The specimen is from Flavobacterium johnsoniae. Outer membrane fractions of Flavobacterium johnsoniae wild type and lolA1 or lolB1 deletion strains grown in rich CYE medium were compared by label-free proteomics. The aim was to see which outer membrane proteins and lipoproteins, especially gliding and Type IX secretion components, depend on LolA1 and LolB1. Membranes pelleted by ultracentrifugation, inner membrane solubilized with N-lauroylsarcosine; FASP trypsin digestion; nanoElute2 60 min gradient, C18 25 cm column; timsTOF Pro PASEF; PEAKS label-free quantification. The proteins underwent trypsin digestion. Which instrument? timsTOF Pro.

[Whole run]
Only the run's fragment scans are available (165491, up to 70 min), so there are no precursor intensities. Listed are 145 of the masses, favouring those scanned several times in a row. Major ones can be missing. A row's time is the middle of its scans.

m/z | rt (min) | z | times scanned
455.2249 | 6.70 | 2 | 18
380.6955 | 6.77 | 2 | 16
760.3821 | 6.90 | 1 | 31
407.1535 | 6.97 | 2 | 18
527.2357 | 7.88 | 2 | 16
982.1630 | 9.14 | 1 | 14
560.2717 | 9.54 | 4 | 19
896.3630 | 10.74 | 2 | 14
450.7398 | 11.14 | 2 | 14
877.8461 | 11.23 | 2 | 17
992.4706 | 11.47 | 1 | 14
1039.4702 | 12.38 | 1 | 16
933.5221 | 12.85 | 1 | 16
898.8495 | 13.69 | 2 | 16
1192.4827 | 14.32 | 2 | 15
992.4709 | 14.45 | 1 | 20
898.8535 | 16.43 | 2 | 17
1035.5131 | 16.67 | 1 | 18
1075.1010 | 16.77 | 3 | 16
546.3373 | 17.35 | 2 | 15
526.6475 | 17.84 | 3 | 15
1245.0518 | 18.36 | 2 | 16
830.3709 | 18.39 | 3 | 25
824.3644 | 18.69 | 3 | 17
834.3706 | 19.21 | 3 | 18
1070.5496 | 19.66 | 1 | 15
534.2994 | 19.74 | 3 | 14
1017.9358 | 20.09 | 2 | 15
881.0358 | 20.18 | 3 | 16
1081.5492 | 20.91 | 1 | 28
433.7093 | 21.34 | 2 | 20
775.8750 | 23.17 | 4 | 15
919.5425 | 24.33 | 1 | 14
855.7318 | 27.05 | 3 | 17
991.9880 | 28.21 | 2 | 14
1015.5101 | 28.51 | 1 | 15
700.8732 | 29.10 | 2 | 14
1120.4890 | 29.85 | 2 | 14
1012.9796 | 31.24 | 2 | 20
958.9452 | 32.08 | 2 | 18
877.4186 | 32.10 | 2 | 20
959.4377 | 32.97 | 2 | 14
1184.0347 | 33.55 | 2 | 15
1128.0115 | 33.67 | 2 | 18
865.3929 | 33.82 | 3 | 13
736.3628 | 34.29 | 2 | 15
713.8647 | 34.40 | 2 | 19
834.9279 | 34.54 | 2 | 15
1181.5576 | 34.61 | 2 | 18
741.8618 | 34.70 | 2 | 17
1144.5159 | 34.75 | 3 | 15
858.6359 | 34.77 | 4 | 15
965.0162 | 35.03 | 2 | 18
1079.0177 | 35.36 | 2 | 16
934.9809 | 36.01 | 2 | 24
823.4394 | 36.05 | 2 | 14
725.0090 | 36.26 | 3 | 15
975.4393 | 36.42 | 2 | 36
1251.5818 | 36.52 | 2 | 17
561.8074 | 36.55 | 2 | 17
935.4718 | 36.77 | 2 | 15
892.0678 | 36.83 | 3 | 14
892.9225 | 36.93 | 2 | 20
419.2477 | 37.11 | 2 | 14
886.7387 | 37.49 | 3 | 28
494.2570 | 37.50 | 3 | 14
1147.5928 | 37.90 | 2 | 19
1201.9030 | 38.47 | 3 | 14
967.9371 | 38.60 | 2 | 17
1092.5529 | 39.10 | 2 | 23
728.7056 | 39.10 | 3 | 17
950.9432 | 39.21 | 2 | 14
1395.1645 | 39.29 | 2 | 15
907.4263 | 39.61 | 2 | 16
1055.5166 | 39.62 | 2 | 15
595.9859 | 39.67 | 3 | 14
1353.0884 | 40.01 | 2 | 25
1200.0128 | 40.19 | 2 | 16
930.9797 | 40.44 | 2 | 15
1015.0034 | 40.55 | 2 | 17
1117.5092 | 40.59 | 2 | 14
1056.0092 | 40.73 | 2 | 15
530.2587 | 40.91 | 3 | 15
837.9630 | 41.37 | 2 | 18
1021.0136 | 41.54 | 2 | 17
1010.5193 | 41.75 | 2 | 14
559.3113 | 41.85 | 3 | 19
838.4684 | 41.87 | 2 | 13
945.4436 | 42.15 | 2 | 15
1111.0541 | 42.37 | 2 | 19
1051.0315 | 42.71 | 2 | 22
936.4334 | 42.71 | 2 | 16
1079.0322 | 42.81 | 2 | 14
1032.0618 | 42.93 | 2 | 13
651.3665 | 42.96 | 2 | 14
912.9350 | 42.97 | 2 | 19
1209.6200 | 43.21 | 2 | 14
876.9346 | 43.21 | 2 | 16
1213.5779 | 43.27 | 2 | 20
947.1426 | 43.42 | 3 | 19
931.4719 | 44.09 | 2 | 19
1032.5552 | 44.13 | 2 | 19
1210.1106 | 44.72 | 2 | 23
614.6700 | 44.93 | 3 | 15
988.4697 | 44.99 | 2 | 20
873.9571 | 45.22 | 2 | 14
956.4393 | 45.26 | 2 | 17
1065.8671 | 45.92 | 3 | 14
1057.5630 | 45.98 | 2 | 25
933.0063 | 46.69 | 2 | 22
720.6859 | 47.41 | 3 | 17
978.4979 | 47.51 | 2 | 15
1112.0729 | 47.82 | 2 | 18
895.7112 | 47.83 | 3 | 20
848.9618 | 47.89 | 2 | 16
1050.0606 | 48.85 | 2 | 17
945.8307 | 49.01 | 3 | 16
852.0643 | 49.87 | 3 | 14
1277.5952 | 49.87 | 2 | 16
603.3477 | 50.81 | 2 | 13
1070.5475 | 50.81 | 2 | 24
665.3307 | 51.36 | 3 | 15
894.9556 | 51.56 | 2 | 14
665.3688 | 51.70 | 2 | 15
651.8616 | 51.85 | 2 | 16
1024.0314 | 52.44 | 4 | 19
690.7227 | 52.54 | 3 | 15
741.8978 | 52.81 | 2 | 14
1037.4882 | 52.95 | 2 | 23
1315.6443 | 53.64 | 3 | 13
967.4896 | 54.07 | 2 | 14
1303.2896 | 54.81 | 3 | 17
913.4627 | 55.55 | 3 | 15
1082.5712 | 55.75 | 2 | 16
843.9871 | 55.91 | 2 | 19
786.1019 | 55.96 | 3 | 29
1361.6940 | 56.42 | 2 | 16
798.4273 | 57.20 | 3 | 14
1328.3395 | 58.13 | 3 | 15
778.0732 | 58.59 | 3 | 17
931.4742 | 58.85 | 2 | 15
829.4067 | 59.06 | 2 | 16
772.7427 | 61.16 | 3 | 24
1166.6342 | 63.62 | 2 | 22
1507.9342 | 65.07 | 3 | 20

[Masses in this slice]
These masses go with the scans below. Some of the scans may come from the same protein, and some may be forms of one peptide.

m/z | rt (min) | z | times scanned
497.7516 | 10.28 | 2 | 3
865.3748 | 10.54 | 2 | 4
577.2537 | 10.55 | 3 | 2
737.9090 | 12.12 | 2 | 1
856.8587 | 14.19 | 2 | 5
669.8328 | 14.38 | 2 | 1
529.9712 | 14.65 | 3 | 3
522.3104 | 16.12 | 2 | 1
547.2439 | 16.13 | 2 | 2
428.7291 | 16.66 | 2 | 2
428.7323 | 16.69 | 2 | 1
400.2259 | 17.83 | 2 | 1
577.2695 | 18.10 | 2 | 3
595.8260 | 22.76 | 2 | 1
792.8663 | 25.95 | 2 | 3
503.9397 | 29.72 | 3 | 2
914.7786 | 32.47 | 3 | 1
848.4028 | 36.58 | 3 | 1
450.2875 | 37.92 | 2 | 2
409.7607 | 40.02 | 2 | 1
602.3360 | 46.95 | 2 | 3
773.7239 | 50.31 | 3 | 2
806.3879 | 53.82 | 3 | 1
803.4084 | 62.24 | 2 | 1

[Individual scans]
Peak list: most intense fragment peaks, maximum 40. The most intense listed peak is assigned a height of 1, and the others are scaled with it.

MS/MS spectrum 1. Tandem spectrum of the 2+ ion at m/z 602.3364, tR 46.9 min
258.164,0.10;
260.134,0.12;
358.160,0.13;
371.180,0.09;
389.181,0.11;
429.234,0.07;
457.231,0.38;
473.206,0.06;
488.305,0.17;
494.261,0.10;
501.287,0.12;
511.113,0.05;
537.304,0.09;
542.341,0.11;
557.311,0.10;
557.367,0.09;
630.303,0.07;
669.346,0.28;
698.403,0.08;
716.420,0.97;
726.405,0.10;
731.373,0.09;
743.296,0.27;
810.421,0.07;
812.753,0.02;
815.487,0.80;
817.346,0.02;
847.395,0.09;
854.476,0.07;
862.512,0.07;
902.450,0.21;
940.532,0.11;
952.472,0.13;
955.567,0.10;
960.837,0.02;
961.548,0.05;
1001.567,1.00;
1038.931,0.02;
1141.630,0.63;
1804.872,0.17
Assignment: TTWVIDEVLK
Match confidence: 0.90
Annotated peaks: 488.305 -> y(4); 716.420 -> y(6); 815.487 -> y(7); 1001.567 -> y(8); 501.287 -> y(8)++; 389.181 -> b(3); 698.403 -> y(6)-H2O; 358.160 -> internal IDE; 457.231 -> internal VIDE

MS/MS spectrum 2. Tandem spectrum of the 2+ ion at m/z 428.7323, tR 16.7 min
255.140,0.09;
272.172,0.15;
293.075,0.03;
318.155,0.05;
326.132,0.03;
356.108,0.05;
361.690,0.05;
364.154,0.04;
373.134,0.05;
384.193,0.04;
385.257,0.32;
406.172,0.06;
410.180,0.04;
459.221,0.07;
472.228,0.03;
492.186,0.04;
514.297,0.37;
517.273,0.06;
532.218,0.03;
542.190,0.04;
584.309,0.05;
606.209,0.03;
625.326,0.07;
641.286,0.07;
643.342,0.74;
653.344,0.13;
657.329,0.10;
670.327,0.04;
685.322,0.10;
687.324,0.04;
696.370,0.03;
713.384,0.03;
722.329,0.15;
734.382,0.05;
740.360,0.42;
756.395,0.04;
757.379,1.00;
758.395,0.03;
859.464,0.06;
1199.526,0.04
Assignment: VNEELPR
Match confidence: 0.99
Annotated peaks: 272.172 -> y(2); 385.257 -> y(3); 514.297 -> y(4); 643.342 -> y(5); 757.379 -> y(6); 625.326 -> y(5)-H2O; 740.360 -> y(6)-NH3; 326.132 -> b(3)-NH3; 373.134 -> internal NEE

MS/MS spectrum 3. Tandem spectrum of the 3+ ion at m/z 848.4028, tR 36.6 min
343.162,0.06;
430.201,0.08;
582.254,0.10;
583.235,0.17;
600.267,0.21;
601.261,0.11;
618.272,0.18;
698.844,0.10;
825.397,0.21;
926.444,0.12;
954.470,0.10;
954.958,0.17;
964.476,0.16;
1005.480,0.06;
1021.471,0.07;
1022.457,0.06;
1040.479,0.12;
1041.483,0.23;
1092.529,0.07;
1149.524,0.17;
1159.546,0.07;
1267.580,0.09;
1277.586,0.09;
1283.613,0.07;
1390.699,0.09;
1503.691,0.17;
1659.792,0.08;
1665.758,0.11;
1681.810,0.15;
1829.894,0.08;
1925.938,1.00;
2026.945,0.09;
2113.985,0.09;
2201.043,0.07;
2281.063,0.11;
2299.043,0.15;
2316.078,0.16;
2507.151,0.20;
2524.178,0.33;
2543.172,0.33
Assignment: NIDSSTPFGTQQNLNTESYEGIK
Match confidence: 0.90
Annotated peaks: 825.397 -> y(7); 926.444 -> y(8); 1040.479 -> y(9); 1681.810 -> y(15); 1925.938 -> y(17); 2026.945 -> y(18); 2113.985 -> y(19); 2201.043 -> y(20); 2316.078 -> y(21); 343.162 -> b(3); 430.201 -> b(4); 618.272 -> b(6); 1503.691 -> b(14); 954.470 -> y(17)-H2O++; 954.958 -> y(17)-NH3++; 1005.480 -> y(18)-NH3++; 1092.529 -> y(20)-NH3++; 2299.043 -> y(21)-NH3; 1149.524 -> y(21)-H2O++; 600.267 -> b(6)-H2O; 2543.172 -> parent

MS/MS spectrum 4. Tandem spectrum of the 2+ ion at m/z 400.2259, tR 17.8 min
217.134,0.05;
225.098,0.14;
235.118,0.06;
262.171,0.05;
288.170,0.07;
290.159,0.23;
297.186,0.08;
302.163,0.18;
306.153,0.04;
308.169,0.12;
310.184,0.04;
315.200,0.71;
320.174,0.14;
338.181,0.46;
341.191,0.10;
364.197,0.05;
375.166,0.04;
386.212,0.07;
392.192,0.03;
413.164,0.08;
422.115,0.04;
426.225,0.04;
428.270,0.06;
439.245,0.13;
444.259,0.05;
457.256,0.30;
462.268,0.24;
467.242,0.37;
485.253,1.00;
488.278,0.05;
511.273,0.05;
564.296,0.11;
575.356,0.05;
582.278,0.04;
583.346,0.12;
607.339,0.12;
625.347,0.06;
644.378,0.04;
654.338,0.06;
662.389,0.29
Assignment: HSIFPAK
Match confidence: 0.99
Annotated peaks: 315.200 -> y(3); 462.268 -> y(4); 575.356 -> y(5); 662.389 -> y(6); 225.098 -> b(2); 338.181 -> b(3); 485.253 -> b(4); 444.259 -> y(4)-H2O; 644.378 -> y(6)-H2O; 320.174 -> b(3)-H2O; 467.242 -> b(4)-H2O; 564.296 -> b(5)-H2O; 310.184 -> a(3); 457.256 -> a(4)

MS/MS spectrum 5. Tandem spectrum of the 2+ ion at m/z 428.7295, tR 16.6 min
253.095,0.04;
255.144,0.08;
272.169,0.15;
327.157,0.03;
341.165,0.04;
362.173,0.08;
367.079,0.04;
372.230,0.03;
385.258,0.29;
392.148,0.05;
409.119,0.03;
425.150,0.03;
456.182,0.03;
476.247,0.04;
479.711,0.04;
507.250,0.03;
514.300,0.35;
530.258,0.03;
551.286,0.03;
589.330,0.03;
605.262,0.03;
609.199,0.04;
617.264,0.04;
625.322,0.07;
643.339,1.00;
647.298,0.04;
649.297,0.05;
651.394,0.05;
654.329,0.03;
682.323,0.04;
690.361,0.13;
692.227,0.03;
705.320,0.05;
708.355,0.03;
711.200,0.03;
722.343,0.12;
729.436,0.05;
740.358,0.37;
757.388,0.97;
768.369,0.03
Same precursor as scan 2 and at about the same time. Shared peaks include that scan's y(2), y(3), y(4), y(5) and y(6).
Assignment: VNEELPR
Match confidence: 0.99
Annotated peaks: 272.169 -> y(2); 385.258 -> y(3); 514.300 -> y(4); 643.339 -> y(5); 757.388 -> y(6); 255.144 -> y(2)-NH3; 625.322 -> y(5)-H2O; 740.358 -> y(6)-NH3

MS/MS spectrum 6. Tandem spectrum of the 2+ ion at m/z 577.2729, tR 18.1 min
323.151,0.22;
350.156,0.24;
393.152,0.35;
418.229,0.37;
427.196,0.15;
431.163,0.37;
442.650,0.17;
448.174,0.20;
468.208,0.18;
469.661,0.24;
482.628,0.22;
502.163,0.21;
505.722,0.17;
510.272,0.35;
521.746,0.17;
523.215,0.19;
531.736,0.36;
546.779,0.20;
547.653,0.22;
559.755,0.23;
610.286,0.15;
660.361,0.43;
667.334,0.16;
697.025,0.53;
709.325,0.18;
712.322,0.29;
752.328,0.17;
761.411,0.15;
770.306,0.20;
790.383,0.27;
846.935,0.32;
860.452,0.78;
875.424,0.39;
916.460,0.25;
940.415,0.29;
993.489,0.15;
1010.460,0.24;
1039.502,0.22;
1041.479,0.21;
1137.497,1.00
Assignment: YDNTEIVGDK
Match confidence: 0.90
Annotated peaks: 418.229 -> y(4); 660.361 -> y(6); 761.411 -> y(7)

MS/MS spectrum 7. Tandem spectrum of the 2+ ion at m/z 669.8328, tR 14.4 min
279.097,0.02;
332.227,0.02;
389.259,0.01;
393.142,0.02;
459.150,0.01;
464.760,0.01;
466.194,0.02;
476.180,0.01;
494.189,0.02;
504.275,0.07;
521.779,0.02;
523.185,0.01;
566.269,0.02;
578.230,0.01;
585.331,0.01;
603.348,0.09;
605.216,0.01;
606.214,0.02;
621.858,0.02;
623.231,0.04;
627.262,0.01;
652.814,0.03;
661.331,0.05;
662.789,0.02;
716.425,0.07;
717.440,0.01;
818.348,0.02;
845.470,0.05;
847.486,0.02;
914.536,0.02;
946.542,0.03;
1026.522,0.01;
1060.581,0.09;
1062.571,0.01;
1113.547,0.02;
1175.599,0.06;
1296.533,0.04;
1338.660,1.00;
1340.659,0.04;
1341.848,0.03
Assignment: YDNTEIVGDKGK
Match confidence: 0.99
Annotated peaks: 332.227 -> y(3); 504.275 -> y(5); 603.348 -> y(6); 716.425 -> y(7); 845.470 -> y(8); 1060.581 -> y(10); 1175.599 -> y(11); 279.097 -> b(2); 393.142 -> b(3); 494.189 -> b(4); 623.231 -> b(5); 585.331 -> y(6)-H2O; 464.760 -> y(9)-H2O++; 521.779 -> y(10)-H2O++; 476.180 -> b(4)-H2O; 605.216 -> b(5)-H2O; 606.214 -> b(5)-NH3; 818.348 -> b(7)-NH3; 466.194 -> a(4); 1338.660 -> parent

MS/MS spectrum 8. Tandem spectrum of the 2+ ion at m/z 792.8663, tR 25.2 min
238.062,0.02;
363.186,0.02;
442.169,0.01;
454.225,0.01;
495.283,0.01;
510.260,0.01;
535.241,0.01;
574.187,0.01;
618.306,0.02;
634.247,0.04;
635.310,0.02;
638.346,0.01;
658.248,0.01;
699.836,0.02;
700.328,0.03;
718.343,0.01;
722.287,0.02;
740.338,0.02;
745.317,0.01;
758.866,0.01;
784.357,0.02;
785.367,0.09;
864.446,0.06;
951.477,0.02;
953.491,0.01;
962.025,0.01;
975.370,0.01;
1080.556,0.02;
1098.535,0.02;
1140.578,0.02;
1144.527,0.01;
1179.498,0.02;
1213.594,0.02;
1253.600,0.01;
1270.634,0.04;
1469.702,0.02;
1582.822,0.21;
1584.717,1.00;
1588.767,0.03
Assignment: DAEGNFSPEKFSEK
Match confidence: 0.90
Annotated peaks: 363.186 -> y(3); 510.260 -> y(4); 638.346 -> y(5); 864.446 -> y(7); 951.477 -> y(8); 1098.535 -> y(9); 635.310 -> y(11)++; 699.836 -> y(12)++; 1469.702 -> y(13); 634.247 -> b(6); 1080.556 -> y(9)-H2O; 784.357 -> parent-NH3++; 1584.717 -> parent

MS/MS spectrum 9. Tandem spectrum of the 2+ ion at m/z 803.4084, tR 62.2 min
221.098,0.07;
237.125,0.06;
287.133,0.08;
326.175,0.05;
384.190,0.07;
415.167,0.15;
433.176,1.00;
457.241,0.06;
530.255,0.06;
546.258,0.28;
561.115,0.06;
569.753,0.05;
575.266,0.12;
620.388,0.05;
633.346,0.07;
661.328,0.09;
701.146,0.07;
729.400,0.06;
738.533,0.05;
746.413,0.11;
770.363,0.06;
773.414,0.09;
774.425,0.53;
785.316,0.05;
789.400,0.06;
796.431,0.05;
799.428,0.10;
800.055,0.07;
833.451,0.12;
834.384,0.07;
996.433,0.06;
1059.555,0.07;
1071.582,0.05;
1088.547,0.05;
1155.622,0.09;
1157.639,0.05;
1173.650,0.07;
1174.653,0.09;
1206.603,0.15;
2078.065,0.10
Assignment: no peptide assigned

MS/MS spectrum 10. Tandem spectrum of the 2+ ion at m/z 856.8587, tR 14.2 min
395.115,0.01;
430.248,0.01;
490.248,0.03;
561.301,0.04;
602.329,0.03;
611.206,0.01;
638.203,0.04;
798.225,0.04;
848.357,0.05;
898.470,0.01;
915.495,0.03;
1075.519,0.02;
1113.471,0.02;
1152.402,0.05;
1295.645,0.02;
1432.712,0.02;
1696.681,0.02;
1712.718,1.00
Assignment: C(cam)HN(-nh3)NEC(cam)PTGVATQNK
Match confidence: 0.30
Lower-ranked matches: C(cam)HNN(-nh3)EC(cam)PTGVATQNK, probability 0.10
Same sequence; the site is what is uncertain.
Annotated peaks (first sequence): 561.301 -> y(5); 915.495 -> y(9); 1075.519 -> y(10); 395.115 -> b(3); 638.203 -> b(5); 798.225 -> b(6); 1152.402 -> b(10); 898.470 -> y(9)-NH3; 848.357 -> parent-NH3++; 1712.718 -> parent

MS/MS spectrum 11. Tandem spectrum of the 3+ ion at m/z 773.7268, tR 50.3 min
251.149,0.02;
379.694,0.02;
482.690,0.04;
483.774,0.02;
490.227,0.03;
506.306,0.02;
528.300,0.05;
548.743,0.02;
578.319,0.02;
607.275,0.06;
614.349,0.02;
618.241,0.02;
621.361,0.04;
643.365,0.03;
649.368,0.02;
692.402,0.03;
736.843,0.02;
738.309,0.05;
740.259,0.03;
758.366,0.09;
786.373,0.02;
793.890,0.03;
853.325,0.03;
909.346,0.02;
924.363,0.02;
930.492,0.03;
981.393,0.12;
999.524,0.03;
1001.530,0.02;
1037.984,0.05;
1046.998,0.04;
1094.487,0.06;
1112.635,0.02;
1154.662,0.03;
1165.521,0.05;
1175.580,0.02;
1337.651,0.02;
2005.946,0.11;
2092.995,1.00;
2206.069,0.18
Assignment: IISGYSILHAVALGADMC(cam)NSAR
Match confidence: 0.99
Annotated peaks: 738.309 -> y(6); 853.325 -> y(7); 924.363 -> y(8); 981.393 -> y(9); 1094.487 -> y(10); 1165.521 -> y(11); 736.843 -> y(14)++; 2005.946 -> y(19); 2092.995 -> y(20); 1046.998 -> y(20)++; 2206.069 -> y(21); 528.300 -> b(10)++; 1154.662 -> b(11); 482.690 -> y(9)-NH3++; 1037.984 -> y(20)-H2O++; 483.774 -> b(9)-H2O++; 251.149 -> internal LH

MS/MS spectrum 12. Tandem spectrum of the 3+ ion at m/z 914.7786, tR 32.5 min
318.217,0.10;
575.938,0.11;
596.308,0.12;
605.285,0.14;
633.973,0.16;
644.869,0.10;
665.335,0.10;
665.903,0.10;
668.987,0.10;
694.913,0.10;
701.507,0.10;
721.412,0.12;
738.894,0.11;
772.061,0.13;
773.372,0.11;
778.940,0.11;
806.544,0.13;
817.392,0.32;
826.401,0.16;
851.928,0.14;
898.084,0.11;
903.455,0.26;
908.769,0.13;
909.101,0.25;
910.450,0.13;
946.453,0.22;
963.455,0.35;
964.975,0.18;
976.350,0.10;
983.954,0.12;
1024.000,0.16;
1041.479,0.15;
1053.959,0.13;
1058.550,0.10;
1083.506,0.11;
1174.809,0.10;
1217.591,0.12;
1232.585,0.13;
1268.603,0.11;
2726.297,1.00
Assignment: AKNIDSSTPFGTQQNLNTESYEGIK
Match confidence: 0.60
Annotated peaks: 963.455 -> y(17)++; 817.392 -> b(8); 851.928 -> b(16)++; 1024.000 -> b(19)++; 665.335 -> b(13)-H2O++; 908.769 -> parent-H2O+++; 909.101 -> parent-NH3+++

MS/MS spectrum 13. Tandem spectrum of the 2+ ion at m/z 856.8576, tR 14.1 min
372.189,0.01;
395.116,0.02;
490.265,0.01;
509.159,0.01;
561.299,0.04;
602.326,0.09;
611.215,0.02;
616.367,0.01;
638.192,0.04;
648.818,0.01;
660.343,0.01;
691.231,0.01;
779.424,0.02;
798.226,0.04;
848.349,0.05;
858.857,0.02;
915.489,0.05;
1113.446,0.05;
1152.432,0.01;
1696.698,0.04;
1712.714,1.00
Assignment: C(pyrocam)HNNEC(cam)PTGVATQNK
Match confidence: 0.40
Annotated peaks: 490.265 -> y(4); 561.299 -> y(5); 915.489 -> y(9); 395.116 -> b(3); 509.159 -> b(4); 638.192 -> b(5); 798.226 -> b(6); 1152.432 -> b(10); 372.189 -> y(3)-NH3; 848.349 -> parent-NH3++; 1712.714 -> parent

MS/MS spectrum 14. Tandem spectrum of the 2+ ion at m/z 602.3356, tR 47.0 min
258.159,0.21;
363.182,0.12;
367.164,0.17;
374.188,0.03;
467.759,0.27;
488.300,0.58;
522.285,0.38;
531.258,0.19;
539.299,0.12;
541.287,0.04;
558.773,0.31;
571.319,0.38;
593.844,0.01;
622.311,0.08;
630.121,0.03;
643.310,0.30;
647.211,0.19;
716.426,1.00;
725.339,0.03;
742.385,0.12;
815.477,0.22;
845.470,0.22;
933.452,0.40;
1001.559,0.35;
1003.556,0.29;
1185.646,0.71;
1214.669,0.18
Same precursor as scan 1 and at about the same time. Shared peaks include that scan's y(4), y(6), y(7) and y(8).
Assignment: TTWVIDEVLK
Match confidence: 0.90
Annotated peaks: 488.300 -> y(4); 716.426 -> y(6); 815.477 -> y(7); 1001.559 -> y(8)

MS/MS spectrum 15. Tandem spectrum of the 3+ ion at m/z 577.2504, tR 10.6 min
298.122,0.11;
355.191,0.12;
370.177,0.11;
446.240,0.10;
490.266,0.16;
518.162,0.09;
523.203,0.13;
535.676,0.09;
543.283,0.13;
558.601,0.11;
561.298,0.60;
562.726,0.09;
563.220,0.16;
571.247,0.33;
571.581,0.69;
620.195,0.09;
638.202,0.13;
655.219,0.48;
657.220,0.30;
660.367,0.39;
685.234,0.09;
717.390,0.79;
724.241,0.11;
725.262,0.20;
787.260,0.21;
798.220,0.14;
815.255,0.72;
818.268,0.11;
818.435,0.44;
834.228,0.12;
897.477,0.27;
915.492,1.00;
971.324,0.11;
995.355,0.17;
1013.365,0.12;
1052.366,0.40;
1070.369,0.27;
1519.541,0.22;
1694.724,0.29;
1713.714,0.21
Assignment: C(cam)HNNEC(cam)PTGVATQNK
Match confidence: 0.99
Annotated peaks: 490.266 -> y(4); 561.298 -> y(5); 660.367 -> y(6); 717.390 -> y(7); 818.435 -> y(8); 915.492 -> y(9); 655.219 -> b(5); 815.255 -> b(6); 1013.365 -> b(8); 1070.369 -> b(9); 543.283 -> y(5)-H2O; 897.477 -> y(9)-H2O; 638.202 -> b(5)-NH3; 798.220 -> b(6)-NH3; 995.355 -> b(8)-H2O; 1052.366 -> b(9)-H2O; 787.260 -> a(6); 571.247 -> parent-H2O+++; 571.581 -> parent-NH3+++; 518.162 -> internal NNEC(cam)

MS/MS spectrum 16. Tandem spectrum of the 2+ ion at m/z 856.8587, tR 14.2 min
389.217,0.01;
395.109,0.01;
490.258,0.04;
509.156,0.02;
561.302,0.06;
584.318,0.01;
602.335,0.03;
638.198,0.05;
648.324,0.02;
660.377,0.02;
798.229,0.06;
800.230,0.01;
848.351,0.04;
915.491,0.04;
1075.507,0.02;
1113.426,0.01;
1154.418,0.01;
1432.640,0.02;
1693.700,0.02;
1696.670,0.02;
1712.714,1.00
Relative to scan 15, the neutral mass is about 17.03 Da lighter. The peaks in common include scan 15's y(4), y(5), y(6) and y(9). Shifted by that mass: scan 15's b(5) to 638.198, b(6) to 798.229.
Assignment: C(pyrocam)HNNEC(cam)PTGVATQNK
Match confidence: 0.75
Annotated peaks: 389.217 -> y(3); 490.258 -> y(4); 561.302 -> y(5); 660.377 -> y(6); 915.491 -> y(9); 1075.507 -> y(10); 1432.640 -> y(13); 395.109 -> b(3); 509.156 -> b(4); 638.198 -> b(5); 798.229 -> b(6); 848.351 -> parent-NH3++; 1712.714 -> parent

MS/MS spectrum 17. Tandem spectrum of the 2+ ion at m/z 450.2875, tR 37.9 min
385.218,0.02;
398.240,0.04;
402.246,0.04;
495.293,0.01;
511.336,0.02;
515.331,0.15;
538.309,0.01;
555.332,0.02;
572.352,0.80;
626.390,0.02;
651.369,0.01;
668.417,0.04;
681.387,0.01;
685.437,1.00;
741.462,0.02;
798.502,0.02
Assignment: TLIGLNIR
Match confidence: 0.99
Annotated peaks: 402.246 -> y(3); 515.331 -> y(4); 572.352 -> y(5); 685.437 -> y(6); 385.218 -> y(3)-NH3; 555.332 -> y(5)-NH3; 668.417 -> y(6)-NH3; 398.240 -> internal IGLN

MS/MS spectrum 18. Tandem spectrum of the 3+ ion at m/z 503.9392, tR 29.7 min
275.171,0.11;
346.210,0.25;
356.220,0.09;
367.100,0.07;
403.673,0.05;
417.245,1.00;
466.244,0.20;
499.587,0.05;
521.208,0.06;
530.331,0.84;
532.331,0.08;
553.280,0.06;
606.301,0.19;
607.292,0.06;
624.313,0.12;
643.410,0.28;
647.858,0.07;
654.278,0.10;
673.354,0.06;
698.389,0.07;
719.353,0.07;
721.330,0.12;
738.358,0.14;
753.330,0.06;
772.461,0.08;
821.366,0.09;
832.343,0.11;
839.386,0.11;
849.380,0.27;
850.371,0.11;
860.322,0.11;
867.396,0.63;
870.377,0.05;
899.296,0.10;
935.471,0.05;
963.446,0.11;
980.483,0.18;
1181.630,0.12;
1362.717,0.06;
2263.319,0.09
Assignment: NTLHSANELLAAAGK
Match confidence: 0.99
Annotated peaks: 275.171 -> y(3); 346.210 -> y(4); 417.245 -> y(5); 530.331 -> y(6); 643.410 -> y(7); 772.461 -> y(8); 1181.630 -> y(12); 647.858 -> y(13)++; 698.389 -> y(14)++; 466.244 -> b(4); 553.280 -> b(5); 624.313 -> b(6); 738.358 -> b(7); 867.396 -> b(8); 980.483 -> b(9); 606.301 -> b(6)-H2O; 607.292 -> b(6)-NH3; 721.330 -> b(7)-NH3; 849.380 -> b(8)-H2O; 850.371 -> b(8)-NH3; 963.446 -> b(9)-NH3; 673.354 -> b(14)-H2O++; 356.220 -> internal ELL

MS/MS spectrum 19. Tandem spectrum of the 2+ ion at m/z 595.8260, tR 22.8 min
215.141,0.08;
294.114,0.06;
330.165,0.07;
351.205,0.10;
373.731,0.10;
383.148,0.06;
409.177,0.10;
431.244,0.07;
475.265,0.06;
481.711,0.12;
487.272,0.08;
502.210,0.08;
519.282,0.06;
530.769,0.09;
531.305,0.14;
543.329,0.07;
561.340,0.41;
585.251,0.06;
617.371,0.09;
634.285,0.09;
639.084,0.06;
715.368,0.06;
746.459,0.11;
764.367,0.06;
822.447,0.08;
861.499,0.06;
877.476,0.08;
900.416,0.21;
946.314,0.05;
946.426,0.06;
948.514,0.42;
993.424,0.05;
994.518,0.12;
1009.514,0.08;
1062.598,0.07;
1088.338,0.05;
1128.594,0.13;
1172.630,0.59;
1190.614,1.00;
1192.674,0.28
Assignment: ELSN(deam)GKPIGFK
Match confidence: 0.99
Annotated peaks: 351.205 -> y(3); 561.340 -> y(5); 746.459 -> y(7); 373.731 -> y(7)++; 861.499 -> y(8); 431.244 -> y(8)++; 948.514 -> y(9); 531.305 -> y(10)++; 330.165 -> b(3); 502.210 -> b(5); 822.447 -> b(8)-H2O; 215.141 -> a(2)

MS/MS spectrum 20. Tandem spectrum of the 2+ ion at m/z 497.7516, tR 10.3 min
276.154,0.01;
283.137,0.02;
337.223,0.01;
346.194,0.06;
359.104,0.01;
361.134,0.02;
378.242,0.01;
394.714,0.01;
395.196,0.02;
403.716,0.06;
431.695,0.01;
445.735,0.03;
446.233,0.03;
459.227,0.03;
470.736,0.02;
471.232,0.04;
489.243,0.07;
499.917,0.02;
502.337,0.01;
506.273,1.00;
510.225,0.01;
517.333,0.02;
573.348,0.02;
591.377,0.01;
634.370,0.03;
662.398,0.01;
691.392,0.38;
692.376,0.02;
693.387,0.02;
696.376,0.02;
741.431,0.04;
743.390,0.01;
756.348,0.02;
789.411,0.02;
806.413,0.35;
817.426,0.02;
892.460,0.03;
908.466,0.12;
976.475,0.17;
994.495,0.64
Assignment: STDGKPFSR
Match confidence: 0.99
Annotated peaks: 506.273 -> y(4); 634.370 -> y(5); 691.392 -> y(6); 346.194 -> y(6)++; 806.413 -> y(7); 403.716 -> y(7)++; 361.134 -> b(4); 394.714 -> y(7)-H2O++; 395.196 -> y(7)-NH3++; 489.243 -> parent-NH3++; 994.495 -> parent

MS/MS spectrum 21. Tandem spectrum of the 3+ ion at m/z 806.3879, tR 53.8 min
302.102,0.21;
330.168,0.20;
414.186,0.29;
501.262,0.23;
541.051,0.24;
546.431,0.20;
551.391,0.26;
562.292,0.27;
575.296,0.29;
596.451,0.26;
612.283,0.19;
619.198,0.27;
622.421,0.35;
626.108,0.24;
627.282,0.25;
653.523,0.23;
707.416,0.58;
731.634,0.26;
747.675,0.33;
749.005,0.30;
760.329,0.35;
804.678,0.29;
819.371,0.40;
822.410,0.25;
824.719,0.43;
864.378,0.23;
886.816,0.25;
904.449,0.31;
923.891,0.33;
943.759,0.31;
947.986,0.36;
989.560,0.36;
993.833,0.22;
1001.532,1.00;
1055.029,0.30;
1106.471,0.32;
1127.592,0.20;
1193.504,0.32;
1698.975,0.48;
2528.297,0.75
Assignment: GDEFTNLSELYFPDNLTNVTK
Match confidence: 0.60
Annotated peaks: 1001.532 -> y(9); 501.262 -> y(9)++; 302.102 -> b(3); 864.378 -> b(8); 760.329 -> b(7)-NH3

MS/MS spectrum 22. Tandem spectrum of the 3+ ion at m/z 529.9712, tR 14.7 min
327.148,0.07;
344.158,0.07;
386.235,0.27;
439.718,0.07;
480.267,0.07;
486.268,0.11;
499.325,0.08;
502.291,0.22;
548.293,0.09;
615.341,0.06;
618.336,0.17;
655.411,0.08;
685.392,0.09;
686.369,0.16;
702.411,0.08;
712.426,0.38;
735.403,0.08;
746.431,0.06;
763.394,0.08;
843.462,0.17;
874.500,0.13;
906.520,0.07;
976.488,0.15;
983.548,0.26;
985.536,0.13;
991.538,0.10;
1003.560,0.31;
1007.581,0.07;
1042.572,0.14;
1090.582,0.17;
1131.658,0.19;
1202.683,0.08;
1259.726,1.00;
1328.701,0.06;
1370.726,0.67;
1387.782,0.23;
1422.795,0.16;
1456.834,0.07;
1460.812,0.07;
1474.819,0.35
Assignment: LSQGAKPGHGGVLPAAK
Match confidence: 0.99
Annotated peaks: 386.235 -> y(4); 499.325 -> y(5); 655.411 -> y(7); 712.426 -> y(8); 906.520 -> y(10); 1003.560 -> y(11); 502.291 -> y(11)++; 1131.658 -> y(12); 1259.726 -> y(14); 1387.782 -> y(15); 1474.819 -> y(16); 1202.683 -> b(13); 344.158 -> internal SQGA

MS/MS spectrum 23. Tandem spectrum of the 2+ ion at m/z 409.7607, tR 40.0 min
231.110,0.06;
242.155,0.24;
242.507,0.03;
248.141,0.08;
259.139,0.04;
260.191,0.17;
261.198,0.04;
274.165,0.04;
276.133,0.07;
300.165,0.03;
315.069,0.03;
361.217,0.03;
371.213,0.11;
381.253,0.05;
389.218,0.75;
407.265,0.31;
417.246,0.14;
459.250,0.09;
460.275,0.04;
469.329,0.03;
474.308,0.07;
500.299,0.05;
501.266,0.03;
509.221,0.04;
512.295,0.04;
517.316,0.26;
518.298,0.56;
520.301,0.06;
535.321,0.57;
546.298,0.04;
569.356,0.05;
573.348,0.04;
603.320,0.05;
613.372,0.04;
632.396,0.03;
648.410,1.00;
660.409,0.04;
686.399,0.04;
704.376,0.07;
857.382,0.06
Assignment: GLIQFIK
Match confidence: 0.99
Annotated peaks: 407.265 -> y(3); 535.321 -> y(4); 648.410 -> y(5); 381.253 -> y(6)++; 517.316 -> y(4)-H2O; 518.298 -> y(4)-NH3; 248.141 -> internal QF-CO; 276.133 -> internal QF; 389.218 -> internal IQF

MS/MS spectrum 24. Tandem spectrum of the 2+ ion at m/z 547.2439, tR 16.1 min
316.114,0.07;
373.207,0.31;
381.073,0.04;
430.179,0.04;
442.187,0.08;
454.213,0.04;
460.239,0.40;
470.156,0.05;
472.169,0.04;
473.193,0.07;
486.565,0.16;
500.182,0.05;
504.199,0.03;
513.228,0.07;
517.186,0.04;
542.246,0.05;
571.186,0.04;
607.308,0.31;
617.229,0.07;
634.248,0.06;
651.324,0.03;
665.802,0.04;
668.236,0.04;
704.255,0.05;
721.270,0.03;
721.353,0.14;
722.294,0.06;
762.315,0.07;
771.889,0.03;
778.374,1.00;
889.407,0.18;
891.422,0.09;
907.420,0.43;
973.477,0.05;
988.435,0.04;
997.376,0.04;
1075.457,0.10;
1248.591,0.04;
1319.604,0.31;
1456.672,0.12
Compared with scan 8, this peptide measures about 491.24 Da lighter. Shared peaks include that scan's b(6). Moved by the same mass, divided by the ion's charge: that scan's y(7) to 373.207 (y(3) here), y(8) to 460.239 (y(4) here), y(12)++ to 454.213 (y(8)++ here).
Assignment: DAEGNFSPEK
Match confidence: 0.99
Annotated peaks: 373.207 -> y(3); 460.239 -> y(4); 607.308 -> y(5); 721.353 -> y(6); 778.374 -> y(7); 907.420 -> y(8); 454.213 -> y(8)++; 316.114 -> b(3); 634.248 -> b(6); 721.270 -> b(7); 889.407 -> y(8)-H2O; 470.156 -> b(5)-NH3; 617.229 -> b(6)-NH3; 704.255 -> b(7)-NH3

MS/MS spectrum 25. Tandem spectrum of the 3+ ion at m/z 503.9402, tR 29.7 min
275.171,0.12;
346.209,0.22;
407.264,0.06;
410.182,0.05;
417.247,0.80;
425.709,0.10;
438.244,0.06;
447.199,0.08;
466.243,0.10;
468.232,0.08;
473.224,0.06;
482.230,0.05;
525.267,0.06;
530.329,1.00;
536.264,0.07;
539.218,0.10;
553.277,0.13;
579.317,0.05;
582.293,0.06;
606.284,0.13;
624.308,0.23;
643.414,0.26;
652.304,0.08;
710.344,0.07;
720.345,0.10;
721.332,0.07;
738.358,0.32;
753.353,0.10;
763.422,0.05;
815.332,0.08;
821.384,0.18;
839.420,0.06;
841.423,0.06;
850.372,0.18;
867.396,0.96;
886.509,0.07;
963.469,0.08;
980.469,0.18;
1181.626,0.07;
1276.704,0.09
The same precursor as scan 18 and at about the same time. Recurring here: scan 18's b(8), b(9), y(3), y(4), y(5), y(6), y(7) and y(12).
Assignment: NTLHSANELLAAAGK
Match confidence: 0.99
Annotated peaks: 275.171 -> y(3); 346.209 -> y(4); 417.247 -> y(5); 530.329 -> y(6); 643.414 -> y(7); 886.509 -> y(9); 1181.626 -> y(12); 466.243 -> b(4); 553.277 -> b(5); 624.308 -> b(6); 738.358 -> b(7); 867.396 -> b(8); 980.469 -> b(9); 1276.704 -> y(13)-H2O; 720.345 -> b(7)-H2O; 721.332 -> b(7)-NH3; 850.372 -> b(8)-NH3; 963.469 -> b(9)-NH3; 482.230 -> b(9)-NH3++; 438.244 -> a(4)

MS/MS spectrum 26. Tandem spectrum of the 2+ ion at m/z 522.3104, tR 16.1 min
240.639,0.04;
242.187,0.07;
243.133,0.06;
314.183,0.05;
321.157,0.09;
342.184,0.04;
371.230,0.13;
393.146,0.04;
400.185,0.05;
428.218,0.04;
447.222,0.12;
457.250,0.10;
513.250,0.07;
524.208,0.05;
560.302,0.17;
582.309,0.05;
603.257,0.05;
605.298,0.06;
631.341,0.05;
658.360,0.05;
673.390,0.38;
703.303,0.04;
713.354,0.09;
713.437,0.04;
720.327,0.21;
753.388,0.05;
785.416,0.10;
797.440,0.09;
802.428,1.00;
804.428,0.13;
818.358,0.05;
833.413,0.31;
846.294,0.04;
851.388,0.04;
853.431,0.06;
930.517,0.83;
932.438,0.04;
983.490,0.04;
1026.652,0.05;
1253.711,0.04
Assignment: IKEIIDQGK
Match confidence: 0.99
Annotated peaks: 447.222 -> y(4); 560.302 -> y(5); 673.390 -> y(6); 802.428 -> y(7); 930.517 -> y(8); 242.187 -> b(2); 371.230 -> b(3); 314.183 -> y(3)-H2O; 785.416 -> y(7)-NH3; 457.250 -> y(8)-NH3++; 243.133 -> internal EI

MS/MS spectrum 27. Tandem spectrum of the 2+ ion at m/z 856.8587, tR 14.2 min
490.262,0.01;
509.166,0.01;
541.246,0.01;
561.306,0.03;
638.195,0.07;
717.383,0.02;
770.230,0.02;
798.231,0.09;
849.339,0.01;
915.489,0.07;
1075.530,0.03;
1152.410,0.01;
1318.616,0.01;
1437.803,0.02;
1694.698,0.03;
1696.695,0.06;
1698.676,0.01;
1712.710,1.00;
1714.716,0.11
Relative to scan 15, the neutral mass is about 17.03 Da lighter. Shared peaks include scan 15's y(4), y(5), y(7) and y(9). Shifted by that mass: scan 15's b(5) to 638.195, b(6) to 798.231.
Assignment: C(cam)HN(-nh3)NEC(cam)PTGVATQNK
Match confidence: 0.60
Lower-ranked matches: C(cam)HNN(-nh3)EC(cam)PTGVATQNK, probability 0.10
Same sequence; the site is what is uncertain.
Annotated peaks (first sequence): 490.262 -> y(4); 561.306 -> y(5); 717.383 -> y(7); 915.489 -> y(9); 1075.530 -> y(10); 1318.616 -> y(12); 509.166 -> b(4); 638.195 -> b(5); 798.231 -> b(6); 1152.410 -> b(10); 770.230 -> a(6); 1712.710 -> parent

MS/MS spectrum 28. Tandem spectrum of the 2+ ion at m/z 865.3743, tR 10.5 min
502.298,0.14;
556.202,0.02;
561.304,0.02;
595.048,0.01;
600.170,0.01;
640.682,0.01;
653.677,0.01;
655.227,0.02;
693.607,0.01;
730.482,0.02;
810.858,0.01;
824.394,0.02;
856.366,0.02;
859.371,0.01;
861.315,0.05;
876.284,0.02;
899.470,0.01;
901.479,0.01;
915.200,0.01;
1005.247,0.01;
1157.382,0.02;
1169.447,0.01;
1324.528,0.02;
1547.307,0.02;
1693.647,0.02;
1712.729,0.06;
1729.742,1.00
Assignment: C(cam)HNNEC(cam)PTGVATQNK
Match confidence: 0.60
Annotated peaks: 561.304 -> y(5); 655.227 -> b(5); 1169.447 -> b(10); 1324.528 -> b(12)-NH3; 856.366 -> parent-H2O++; 1729.742 -> parent

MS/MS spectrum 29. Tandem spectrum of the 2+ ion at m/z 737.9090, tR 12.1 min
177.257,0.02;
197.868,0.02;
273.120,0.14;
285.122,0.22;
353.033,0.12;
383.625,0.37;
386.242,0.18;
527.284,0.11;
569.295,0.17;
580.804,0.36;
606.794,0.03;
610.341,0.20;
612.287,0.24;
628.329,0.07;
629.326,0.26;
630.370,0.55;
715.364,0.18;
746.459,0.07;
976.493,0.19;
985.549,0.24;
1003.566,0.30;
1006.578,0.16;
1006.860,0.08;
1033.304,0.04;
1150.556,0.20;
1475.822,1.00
Assignment: SQGAKPGHGGVLPAAK
Match confidence: 0.90
Annotated peaks: 386.242 -> y(4); 1003.566 -> y(11); 630.370 -> y(14)++; 273.120 -> b(3); 569.295 -> b(6); 976.493 -> b(11); 629.326 -> b(14)++

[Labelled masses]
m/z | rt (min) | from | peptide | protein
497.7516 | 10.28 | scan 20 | STDGKPFSR | Glutamate synthase domain-containing protein 2 (A0A1M5NX10)
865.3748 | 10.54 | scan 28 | C(cam)HNNEC(cam)PTGVATQNK (uncertain) | Glutamate synthase domain-containing protein 2 (A0A1M5NX10), if the peptide is right
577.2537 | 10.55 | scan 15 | C(cam)HNNEC(cam)PTGVATQNK | Glutamate synthase domain-containing protein 2 (A0A1M5NX10)
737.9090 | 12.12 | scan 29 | SQGAKPGHGGVLPAAK | Glutamate synthase domain-containing protein 2 (A0A1M5NX10)
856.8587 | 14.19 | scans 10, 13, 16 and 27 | C(pyrocam)HNNEC(cam)PTGVATQNK (uncertain) | Glutamate synthase domain-containing protein 2 (A0A1M5NX10), if the peptide is right
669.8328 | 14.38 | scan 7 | YDNTEIVGDKGK | Predicted dehydrogenase (A0A1M5H0A1)
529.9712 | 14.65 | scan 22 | LSQGAKPGHGGVLPAAK | Glutamate synthase domain-containing protein 2 (A0A1M5NX10)
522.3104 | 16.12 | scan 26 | IKEIIDQGK | Predicted dehydrogenase (A0A1M5H0A1)
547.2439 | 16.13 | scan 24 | DAEGNFSPEK | Glutamate synthase domain-containing protein 2 (A0A1M5NX10)
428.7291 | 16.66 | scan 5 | VNEELPR | Glutamate synthase domain-containing protein 2 (A0A1M5NX10)
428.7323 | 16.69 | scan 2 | VNEELPR | Glutamate synthase domain-containing protein 2 (A0A1M5NX10)
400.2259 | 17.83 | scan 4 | HSIFPAK | Glutamate synthase domain-containing protein 2 (A0A1M5NX10)
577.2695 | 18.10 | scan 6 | YDNTEIVGDK | Predicted dehydrogenase (A0A1M5H0A1)
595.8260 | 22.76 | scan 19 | ELSN(deam)GKPIGFK | Glutamate synthase domain-containing protein 2 (A0A1M5NX10)
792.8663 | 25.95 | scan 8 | DAEGNFSPEKFSEK | Glutamate synthase domain-containing protein 2 (A0A1M5NX10)
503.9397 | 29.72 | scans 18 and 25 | NTLHSANELLAAAGK | Glutamate synthase domain-containing protein 2 (A0A1M5NX10)
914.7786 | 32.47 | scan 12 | AKNIDSSTPFGTQQNLNTESYEGIK (uncertain) | Glutamate synthase domain-containing protein 2 (A0A1M5NX10), if the peptide is right
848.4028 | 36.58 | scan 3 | NIDSSTPFGTQQNLNTESYEGIK | Glutamate synthase domain-containing protein 2 (A0A1M5NX10)
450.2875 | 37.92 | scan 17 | TLIGLNIR | Glutamate synthase domain-containing protein 2 (A0A1M5NX10)
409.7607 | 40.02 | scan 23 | GLIQFIK | Glutamate synthase domain-containing protein 2 (A0A1M5NX10)
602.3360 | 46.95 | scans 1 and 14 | TTWVIDEVLK | Predicted dehydrogenase (A0A1M5H0A1)
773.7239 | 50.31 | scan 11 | IISGYSILHAVALGADMC(cam)NSAR | Glutamate synthase domain-containing protein 2 (A0A1M5NX10)
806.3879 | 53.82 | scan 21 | GDEFTNLSELYFPDNLTNVTK (uncertain) | Glutamate synthase domain-containing protein 2 (A0A1M5NX10), if the peptide is right
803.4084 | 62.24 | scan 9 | not assigned | -

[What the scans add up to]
- Scans 1, 6, 7, 14 and 26: 4 peptides of Predicted dehydrogenase (SAMN05444388_101633, A0A1M5H0A1). These scans cover residues 135-143, 244-255 and 315-324 of its 331 residues.
- Scans 2, 3, 4, 5, 8, 11, 15, 17, 18, 19, 20, 22, 23, 24, 25 and 29: 14 peptides of Glutamate synthase domain-containing protein 2 (SAMN05444388_105155, A0A1M5NX10). These scans cover residues 80-88, 100-136, 213-226, 239-255, 286-292, 296-306, 366-373, 384-405, 419-433 and 454-468 of its 504 residues. Scans 10, 12, 13, 16, 21, 27 and 28 may belong here too.